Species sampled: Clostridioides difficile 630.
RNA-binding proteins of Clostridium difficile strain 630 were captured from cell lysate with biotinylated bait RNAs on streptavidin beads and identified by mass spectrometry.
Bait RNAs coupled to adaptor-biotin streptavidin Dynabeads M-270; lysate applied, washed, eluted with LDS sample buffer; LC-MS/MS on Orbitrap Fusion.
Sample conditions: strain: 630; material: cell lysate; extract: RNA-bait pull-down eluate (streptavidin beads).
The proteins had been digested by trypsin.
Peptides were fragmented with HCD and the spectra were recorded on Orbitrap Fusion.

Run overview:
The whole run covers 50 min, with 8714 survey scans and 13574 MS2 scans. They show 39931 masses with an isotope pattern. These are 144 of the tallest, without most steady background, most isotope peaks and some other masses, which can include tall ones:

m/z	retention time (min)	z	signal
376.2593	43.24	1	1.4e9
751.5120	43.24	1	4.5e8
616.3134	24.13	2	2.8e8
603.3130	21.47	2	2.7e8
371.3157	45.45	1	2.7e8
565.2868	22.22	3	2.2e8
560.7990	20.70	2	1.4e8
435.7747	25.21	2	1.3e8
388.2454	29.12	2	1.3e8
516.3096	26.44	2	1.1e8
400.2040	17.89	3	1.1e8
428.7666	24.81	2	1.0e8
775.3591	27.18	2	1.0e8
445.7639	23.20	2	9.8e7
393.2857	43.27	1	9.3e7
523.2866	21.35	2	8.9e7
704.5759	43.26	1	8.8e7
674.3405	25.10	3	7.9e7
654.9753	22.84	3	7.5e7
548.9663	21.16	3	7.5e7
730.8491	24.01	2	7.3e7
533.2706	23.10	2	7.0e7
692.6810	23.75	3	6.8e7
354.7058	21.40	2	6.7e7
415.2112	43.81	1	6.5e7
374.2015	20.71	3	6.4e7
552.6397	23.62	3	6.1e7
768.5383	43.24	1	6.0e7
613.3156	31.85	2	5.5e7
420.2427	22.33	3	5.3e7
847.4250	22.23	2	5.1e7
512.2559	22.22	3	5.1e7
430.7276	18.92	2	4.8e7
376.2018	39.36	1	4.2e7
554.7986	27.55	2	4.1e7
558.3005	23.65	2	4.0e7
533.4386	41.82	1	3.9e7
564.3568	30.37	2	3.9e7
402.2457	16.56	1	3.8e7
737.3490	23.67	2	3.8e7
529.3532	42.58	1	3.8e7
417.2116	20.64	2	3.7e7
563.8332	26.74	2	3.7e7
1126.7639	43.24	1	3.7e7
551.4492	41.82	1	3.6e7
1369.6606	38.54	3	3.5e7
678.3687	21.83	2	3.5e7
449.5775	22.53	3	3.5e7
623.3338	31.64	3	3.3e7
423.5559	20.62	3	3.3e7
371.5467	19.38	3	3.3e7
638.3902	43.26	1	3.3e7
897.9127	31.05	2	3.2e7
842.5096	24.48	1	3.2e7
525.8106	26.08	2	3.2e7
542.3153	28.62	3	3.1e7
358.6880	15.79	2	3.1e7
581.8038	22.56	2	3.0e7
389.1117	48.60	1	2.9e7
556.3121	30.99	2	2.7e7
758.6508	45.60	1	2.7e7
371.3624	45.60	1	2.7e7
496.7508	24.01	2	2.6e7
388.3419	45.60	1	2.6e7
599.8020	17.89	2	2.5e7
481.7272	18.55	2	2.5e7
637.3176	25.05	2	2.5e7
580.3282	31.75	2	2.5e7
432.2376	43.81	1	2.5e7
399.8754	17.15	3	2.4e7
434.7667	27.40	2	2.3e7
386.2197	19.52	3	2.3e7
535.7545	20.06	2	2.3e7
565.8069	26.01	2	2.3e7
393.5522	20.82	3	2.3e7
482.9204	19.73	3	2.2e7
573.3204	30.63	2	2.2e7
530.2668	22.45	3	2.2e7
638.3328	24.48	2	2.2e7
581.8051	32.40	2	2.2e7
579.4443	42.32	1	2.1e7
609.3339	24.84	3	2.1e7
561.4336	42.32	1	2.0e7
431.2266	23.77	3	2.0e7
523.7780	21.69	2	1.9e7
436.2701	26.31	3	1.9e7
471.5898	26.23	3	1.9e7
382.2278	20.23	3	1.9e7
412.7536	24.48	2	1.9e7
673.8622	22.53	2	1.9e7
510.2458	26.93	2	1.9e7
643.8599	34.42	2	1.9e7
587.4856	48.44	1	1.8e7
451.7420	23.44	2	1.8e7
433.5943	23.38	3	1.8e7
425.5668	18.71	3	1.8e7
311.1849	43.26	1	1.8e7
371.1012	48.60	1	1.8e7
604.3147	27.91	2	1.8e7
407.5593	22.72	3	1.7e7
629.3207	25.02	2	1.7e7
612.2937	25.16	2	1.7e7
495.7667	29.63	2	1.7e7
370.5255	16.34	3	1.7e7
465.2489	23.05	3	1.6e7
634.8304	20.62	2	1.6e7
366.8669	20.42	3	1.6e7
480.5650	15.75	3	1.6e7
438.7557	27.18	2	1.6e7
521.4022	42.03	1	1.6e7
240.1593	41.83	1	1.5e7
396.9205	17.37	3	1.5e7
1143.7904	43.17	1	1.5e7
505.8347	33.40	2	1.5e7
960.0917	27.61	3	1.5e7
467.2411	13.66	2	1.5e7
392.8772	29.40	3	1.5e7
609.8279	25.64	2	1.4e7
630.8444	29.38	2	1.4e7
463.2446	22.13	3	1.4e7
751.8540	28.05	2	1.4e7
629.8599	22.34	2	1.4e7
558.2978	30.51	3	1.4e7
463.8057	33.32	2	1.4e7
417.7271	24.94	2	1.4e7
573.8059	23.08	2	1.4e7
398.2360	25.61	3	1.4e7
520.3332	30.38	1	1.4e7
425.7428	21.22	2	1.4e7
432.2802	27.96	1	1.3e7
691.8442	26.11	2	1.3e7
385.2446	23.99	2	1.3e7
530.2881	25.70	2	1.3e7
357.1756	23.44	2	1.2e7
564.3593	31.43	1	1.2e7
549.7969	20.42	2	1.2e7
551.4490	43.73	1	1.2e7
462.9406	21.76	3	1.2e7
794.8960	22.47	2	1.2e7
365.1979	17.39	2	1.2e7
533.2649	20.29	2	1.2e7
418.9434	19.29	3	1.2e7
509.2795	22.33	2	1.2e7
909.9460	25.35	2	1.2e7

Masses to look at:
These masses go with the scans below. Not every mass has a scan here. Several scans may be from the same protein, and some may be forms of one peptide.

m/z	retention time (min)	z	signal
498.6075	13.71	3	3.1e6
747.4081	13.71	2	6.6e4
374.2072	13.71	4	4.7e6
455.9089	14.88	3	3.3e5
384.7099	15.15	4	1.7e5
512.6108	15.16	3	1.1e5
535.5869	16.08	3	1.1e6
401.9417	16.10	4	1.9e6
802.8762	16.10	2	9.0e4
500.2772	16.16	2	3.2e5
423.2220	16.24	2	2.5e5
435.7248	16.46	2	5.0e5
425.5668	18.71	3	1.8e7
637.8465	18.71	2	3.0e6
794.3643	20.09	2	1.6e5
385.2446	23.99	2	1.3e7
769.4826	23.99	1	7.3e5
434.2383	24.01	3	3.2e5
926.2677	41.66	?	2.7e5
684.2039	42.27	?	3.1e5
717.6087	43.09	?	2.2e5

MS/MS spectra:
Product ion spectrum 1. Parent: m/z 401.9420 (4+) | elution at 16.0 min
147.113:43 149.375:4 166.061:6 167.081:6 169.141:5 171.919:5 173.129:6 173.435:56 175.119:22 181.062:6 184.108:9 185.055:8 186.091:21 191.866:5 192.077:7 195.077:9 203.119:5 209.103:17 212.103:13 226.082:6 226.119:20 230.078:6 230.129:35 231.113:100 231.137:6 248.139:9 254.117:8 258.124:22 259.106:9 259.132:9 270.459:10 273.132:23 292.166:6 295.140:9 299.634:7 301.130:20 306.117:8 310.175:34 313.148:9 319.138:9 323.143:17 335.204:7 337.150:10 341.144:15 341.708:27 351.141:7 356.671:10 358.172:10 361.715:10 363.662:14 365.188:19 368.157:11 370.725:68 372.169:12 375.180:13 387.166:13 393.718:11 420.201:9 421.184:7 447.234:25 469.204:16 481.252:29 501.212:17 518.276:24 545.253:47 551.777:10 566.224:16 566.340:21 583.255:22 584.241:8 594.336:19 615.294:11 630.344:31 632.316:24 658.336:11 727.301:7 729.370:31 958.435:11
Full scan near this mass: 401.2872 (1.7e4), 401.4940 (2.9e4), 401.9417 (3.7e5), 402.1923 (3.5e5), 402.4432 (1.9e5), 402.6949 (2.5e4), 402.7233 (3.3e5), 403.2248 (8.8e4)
Proposed sequence: QFENKDNPNAHYK
ID confidence: 99%
Source protein: Cysteine synthase (cysK, Q186F0)
Identified fragments:
147.113: y1
248.139: a2
258.124: b2-H2O
259.106: b2-NH3
292.166: y2-H2O
310.175: y2
356.671: y6-NH3 2+
358.172: int. NKD
365.188: y6 2+
372.169: int. AHY
387.166: b3-H2O
420.201: int. PNAH
447.234: y3
501.212: b4-H2O
518.276: y4
615.294: y5-NH3
632.316: y5
729.370: y6
958.435: y8

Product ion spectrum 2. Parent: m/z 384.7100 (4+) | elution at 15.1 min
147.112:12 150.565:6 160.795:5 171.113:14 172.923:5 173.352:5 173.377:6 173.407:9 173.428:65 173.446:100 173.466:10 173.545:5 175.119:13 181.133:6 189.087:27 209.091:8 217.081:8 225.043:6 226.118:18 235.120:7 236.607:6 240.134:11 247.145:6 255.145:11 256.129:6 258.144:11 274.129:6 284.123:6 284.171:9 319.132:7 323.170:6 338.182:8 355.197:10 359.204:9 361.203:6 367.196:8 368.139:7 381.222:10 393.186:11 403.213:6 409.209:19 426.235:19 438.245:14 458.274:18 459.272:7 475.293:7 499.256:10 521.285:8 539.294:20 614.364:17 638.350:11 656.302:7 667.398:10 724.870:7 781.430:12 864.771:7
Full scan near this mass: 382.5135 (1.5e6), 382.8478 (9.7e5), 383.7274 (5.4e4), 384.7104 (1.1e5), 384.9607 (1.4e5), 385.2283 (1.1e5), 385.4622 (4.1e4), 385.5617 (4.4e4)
Proposed sequence: [+42.0106]-KSPAISENKTGPHK
ID confidence: 90%
Source protein: Cysteine synthase (cysK, Q186F0)
Identified fragments:
147.112: y1
171.113: b1
240.134: b2-H2O
256.129: int. SPA
258.144: b2
284.171: y2
355.197: b3
381.222: y3
393.186: int. TGPH
409.209: b4-NH3
426.235: b4
438.245: y4
499.256: y9 2+
521.285: y5-H2O
539.294: y5
781.430: y7

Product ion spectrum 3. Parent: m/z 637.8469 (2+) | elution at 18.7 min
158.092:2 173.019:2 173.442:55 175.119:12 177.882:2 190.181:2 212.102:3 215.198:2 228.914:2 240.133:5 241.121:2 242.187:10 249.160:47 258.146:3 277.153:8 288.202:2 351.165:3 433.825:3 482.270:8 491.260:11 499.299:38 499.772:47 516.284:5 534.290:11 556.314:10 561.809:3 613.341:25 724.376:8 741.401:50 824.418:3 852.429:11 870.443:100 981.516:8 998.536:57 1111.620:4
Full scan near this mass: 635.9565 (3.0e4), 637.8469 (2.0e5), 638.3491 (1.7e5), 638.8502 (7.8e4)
Proposed sequence: YLKEQNPNIR
ID confidence: 99%
Source protein: Cysteine synthase (cysK, Q186F0)
Identified fragments:
158.092: y1-NH3
175.119: y1
212.102: int. NP
240.133: int. KE-H2O
242.187: int. LK
249.160: a2
258.146: int. KE
277.153: b2
288.202: y2
482.270: y4-NH3
491.260: y8-NH3 2+
499.299: y4
499.772: y8 2+
516.284: b4-H2O
534.290: b4
556.314: y9 2+
613.341: y5
724.376: y6-NH3
741.401: y6
852.429: y7-H2O
870.443: y7
981.516: y8-NH3
998.536: y8
1111.620: y9

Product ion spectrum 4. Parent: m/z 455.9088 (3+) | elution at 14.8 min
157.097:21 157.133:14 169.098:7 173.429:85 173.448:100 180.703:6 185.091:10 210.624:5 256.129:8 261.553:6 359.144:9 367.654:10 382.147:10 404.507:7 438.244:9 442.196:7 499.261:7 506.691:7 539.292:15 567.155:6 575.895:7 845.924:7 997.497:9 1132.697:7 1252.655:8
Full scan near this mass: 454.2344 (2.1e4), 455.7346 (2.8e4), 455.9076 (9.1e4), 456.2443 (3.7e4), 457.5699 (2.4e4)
Compared with scan 2, this peptide measures about 170.11 Da lighter. Shared peaks include that scan's y4, y5 and y9 2+. Moved by the same mass: scan 2's b3 to 185.091 (b2 here), b4 to 256.129 (b3 here).
Proposed sequence: SPAISENKTGPHK
ID confidence: 90%
Source protein: Cysteine synthase (cysK, Q186F0)
Identified fragments:
157.097: a2
185.091: b2
256.129: b3
438.244: y4
499.261: y9 2+
539.292: y5
997.497: y9

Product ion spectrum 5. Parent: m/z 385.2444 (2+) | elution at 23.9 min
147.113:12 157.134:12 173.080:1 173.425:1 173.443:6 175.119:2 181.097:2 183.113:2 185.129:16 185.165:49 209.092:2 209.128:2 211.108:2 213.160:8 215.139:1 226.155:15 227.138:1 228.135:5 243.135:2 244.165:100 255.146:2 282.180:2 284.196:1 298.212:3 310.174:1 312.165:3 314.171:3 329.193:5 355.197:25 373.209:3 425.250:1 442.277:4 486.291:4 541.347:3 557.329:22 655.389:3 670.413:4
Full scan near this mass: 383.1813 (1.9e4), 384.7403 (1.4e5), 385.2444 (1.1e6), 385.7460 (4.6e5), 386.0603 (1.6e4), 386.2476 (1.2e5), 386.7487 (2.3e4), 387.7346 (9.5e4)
Proposed sequence: VIALEPK
ID confidence: 99%
Source protein: Cysteine synthase (cysK, Q186F0)
Identified fragments:
147.113: y1
157.134: int. IA-CO
185.129: int. IA
185.165: a2
213.160: b2
215.139: int. LE-CO
226.155: y2-H2O
227.138: y2-NH3
243.135: int. LE
244.165: y2
284.196: b3
298.212: int. IAL
314.171: int. ALE
355.197: y3-H2O
373.209: y3
486.291: y4
557.329: y5
670.413: y6

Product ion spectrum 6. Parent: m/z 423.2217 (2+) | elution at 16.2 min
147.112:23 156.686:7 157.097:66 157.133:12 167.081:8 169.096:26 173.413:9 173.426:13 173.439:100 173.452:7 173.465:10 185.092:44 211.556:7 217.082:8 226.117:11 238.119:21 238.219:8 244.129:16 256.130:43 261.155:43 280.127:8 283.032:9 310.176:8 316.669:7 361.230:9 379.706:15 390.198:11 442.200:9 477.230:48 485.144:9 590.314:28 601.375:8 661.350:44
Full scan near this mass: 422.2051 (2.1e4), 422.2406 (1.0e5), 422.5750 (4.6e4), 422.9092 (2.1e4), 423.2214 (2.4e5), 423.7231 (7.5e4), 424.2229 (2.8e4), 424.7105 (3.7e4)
Compared with scan 4, this peptide measures about 520.28 Da lighter. Recurring here: that scan's b2 and b3. Shifted by that mass: scan 4's y9 to 477.230 (y4 here).
Proposed sequence: SPAISENK
ID confidence: 99%
Source protein: Cysteine synthase (cysK, Q186F0)
Identified fragments:
147.112: y1
157.097: a2
167.081: b2-H2O
169.096: int. PA
185.092: b2
217.082: int. SE
238.119: b3-H2O
244.129: y2-NH3
256.130: b3
261.155: y2
379.706: y7 2+
390.198: y3
477.230: y4
590.314: y5
661.350: y6

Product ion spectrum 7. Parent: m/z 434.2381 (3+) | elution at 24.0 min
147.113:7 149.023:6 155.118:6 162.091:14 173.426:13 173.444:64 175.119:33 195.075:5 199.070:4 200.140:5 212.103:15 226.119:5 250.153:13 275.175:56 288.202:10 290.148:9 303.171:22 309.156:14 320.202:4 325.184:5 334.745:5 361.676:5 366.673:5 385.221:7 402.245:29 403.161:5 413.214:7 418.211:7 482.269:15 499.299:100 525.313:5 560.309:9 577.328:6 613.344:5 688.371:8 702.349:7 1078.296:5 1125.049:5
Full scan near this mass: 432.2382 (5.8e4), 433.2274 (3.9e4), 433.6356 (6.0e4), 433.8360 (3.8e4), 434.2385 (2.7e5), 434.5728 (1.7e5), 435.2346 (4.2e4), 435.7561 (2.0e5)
Against scan 3, this peptide measures about 26.01 Da heavier. Shared peaks include that scan's y1, y2, y4 and y5. Moved by the same mass: scan 3's b2 to 303.171, b4 to 560.309.
Proposed sequence: [+26.0157]-YLKEQNPNIR
ID confidence: 85%
Other contenders: something unlisted (prob. 15%)
Source protein: Cysteine synthase (cysK, Q186F0)
Identified fragments:
162.091: a1
175.119: y1
212.103: int. NP
250.153: y4 2+
275.175: a2
288.202: y2
303.171: b2
385.221: y3-NH3
402.245: y3
482.269: y4-NH3
499.299: y4
560.309: b4
613.344: y5
688.371: b5

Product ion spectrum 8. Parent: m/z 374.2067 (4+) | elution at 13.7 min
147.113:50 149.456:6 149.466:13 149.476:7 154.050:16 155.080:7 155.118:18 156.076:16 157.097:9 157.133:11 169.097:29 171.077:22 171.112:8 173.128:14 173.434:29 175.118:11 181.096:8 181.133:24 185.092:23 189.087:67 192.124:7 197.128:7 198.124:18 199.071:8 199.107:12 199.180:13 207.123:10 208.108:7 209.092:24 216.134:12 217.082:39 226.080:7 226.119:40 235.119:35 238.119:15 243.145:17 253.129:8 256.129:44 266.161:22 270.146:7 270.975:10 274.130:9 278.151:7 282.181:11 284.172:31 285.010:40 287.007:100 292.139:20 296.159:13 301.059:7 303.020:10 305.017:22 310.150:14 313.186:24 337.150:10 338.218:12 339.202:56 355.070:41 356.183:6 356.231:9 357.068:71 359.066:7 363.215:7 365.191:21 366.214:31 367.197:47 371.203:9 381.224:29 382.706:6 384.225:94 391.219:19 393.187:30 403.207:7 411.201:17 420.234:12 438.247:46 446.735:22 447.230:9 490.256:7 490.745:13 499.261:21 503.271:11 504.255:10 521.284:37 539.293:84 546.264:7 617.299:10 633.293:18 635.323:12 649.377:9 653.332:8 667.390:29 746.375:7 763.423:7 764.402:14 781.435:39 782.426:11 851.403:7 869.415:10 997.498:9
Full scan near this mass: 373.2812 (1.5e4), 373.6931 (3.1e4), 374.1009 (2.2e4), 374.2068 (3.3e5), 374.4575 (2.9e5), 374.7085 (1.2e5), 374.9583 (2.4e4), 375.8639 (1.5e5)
Relative to scan 2, the neutral mass is about 42.01 Da lighter. Shared peaks include scan 2's y1, y2, y3, y4, y5, y7 and y9 2+. Moved by the same mass: that scan's b2 to 216.134, b3 to 313.186, b4 to 384.225.
Proposed sequence: KSPAISENKTGPHK
ID confidence: 99%
Source protein: Cysteine synthase (cysK, Q186F0)
Identified fragments:
147.113: y1
157.097: b3 2+
198.124: b2-H2O
199.107: b2-NH3
216.134: b2
238.119: int. SPA-H2O
256.129: int. SPA
266.161: y2-H2O
282.181: int. PAI
284.172: y2
292.139: int. GPH
296.159: b3-NH3
313.186: b3
356.231: a4
363.215: y3-H2O
366.214: b4-H2O
367.197: b4-NH3
381.224: y3
382.706: y7-NH3 2+
384.225: b4
391.219: y7 2+
393.187: int. TGPH
420.234: y4-H2O
438.247: y4
446.735: y8-H2O 2+
447.230: y8-NH3 2+
490.256: y9-H2O 2+
490.745: y9-NH3 2+
499.261: y9 2+
521.284: y5-H2O
539.293: y5
649.377: y6-H2O
667.390: y6
763.423: y7-H2O
764.402: y7-NH3
781.435: y7
997.498: y9

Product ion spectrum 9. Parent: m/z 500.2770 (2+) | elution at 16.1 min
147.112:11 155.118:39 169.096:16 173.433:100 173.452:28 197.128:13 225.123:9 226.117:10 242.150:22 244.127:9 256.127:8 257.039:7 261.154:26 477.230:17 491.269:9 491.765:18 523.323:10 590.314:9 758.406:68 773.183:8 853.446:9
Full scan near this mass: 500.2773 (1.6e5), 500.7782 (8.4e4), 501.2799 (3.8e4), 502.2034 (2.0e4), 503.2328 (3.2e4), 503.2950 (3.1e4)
Compared with scan 6, this peptide measures about 154.11 Da heavier. Recurring here: that scan's y1, y2, y4 and y5.
Proposed sequence: [+26.0157]-KSPAISENK
ID confidence: 90%
Source protein: Cysteine synthase (cysK, Q186F0)
Identified fragments:
147.112: y1
155.118: b1
169.096: int. PA
225.123: b2-NH3
242.150: b2
244.127: y2-NH3
256.127: int. SPA
261.154: y2
477.230: y4
491.269: precursor-H2O 2+
491.765: precursor-NH3 2+
523.323: b5
590.314: y5
758.406: y7
853.446: b8

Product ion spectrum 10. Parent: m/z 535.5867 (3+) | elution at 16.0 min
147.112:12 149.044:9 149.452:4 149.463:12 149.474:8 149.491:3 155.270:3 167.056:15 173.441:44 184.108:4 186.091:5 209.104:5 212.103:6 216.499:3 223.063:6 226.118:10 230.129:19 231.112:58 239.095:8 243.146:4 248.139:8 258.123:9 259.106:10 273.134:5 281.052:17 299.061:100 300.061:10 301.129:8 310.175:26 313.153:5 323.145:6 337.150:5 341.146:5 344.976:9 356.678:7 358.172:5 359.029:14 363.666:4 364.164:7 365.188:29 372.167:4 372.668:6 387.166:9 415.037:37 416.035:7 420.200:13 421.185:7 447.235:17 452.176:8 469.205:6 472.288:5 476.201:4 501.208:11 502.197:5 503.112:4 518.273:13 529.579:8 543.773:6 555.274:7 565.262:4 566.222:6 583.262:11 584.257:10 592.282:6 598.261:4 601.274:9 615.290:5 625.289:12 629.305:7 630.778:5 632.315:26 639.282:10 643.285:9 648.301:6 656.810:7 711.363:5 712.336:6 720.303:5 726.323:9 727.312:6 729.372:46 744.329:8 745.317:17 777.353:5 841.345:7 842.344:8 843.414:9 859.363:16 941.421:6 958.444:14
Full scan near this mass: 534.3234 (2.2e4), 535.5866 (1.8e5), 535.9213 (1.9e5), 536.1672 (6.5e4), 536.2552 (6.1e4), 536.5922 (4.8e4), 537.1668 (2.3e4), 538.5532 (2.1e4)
The same neutral mass as scan 1, in a different charge state and at about the same time. Recurring here: that scan's y1, y2, y3, y4, y5, y6, y6 2+ and y8.
Proposed sequence: QFENKDNPNAHYK
ID confidence: 99%
Source protein: Cysteine synthase (cysK, Q186F0)
Identified fragments:
147.112: y1
248.139: a2
258.123: b2-H2O
259.106: b2-NH3
310.175: y2
323.145: int. NAH
356.678: y6-NH3 2+
358.172: int. NKD
365.188: y6 2+
372.167: int. AHY
372.668: b6-H2O 2+
387.166: b3-H2O
420.200: int. PNAH
447.235: y3
501.208: b4-H2O
502.197: b4-NH3
518.273: y4
529.579: precursor-H2O 3+
543.773: y9 2+
583.262: int. PNAHY
592.282: y10-NH3 2+
615.290: y5-NH3
629.305: b5-H2O
632.315: y5
639.282: b11-H2O 2+
648.301: b11 2+
656.810: y11-NH3 2+
712.336: y6-NH3
729.372: y6
744.329: b6-H2O
745.317: b6-NH3
843.414: y7
859.363: b7-NH3
941.421: y8-NH3
958.444: y8

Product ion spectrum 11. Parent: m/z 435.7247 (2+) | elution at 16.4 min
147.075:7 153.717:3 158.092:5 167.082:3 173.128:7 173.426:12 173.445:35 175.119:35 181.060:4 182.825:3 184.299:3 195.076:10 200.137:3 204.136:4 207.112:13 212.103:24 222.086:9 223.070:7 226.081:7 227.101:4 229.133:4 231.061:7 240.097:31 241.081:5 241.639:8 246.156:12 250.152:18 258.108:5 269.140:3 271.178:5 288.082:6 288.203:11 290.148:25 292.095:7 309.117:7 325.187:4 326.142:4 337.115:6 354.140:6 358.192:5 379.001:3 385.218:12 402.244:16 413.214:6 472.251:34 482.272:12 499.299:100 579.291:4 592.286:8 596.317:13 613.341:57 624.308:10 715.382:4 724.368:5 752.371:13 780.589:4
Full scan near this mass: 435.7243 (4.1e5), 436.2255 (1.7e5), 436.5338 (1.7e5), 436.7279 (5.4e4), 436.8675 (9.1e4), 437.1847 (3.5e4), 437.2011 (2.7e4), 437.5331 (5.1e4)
Relative to scan 3, this peptide measures about 404.24 Da lighter. The peaks in common include that scan's y1, y2, y4 and y5.
Proposed sequence: EQNPNIR
ID confidence: 99%
Source protein: Cysteine synthase (cysK, Q186F0)
Identified fragments:
158.092: y1-NH3
175.119: y1
212.103: int. NP
240.097: b2-H2O
241.081: b2-NH3
241.639: y4-NH3 2+
250.152: y4 2+
258.108: b2
271.178: y2-NH3
288.203: y2
325.187: int. PNI
354.140: b3-H2O
385.218: y3-NH3
402.244: y3
482.272: y4-NH3
499.299: y4
596.317: y5-NH3
613.341: y5
724.368: y6-NH3

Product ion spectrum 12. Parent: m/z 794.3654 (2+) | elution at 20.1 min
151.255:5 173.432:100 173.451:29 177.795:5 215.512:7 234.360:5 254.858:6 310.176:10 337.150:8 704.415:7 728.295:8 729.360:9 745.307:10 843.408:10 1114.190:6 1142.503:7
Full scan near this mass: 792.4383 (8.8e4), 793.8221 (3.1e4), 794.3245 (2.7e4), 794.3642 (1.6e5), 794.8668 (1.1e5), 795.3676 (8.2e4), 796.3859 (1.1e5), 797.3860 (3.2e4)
Compared with scan 10, this peptide measures about 17.02 Da lighter. Recurring here: scan 10's y2, y6 and y7.
Proposed sequence: [-17.0265]-QFENKDNPNAHYK
ID confidence: 90%
Source protein: Cysteine synthase (cysK, Q186F0)
Identified fragments:
310.176: y2
728.295: b6-NH3
729.360: y6
745.307: b6
843.408: y7

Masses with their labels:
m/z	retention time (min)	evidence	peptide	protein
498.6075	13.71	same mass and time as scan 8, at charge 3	KSPAISENKTGPHK	cysK
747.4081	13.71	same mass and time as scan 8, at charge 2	KSPAISENKTGPHK	cysK
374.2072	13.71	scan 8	KSPAISENKTGPHK	cysK
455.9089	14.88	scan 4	SPAISENKTGPHK	cysK
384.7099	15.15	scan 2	[+42.0106]-KSPAISENKTGPHK	cysK
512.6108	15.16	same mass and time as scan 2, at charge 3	[+42.0106]-KSPAISENKTGPHK	cysK
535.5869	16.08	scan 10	QFENKDNPNAHYK	cysK
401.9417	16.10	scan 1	QFENKDNPNAHYK	cysK
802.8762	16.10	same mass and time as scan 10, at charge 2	QFENKDNPNAHYK	cysK
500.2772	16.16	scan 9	[+26.0157]-KSPAISENK	cysK
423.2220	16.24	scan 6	SPAISENK	cysK
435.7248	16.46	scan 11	EQNPNIR	cysK
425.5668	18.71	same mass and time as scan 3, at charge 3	YLKEQNPNIR	cysK
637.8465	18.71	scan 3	YLKEQNPNIR	cysK
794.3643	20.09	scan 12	[-17.0265]-QFENKDNPNAHYK	cysK
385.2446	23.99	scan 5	VIALEPK	cysK
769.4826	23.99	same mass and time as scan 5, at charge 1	VIALEPK	cysK
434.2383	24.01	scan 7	[+26.0157]-YLKEQNPNIR	cysK
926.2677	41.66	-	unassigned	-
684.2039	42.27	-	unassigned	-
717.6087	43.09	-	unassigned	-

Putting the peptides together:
- Scans 1, 2, 3, 4, 5, 6, 7, 8, 9, 10, 11 and 12: 8 peptides of Cysteine synthase (cysK, Q186F0). These scans cover residues 144-156 and 188-218 of its 302 residues.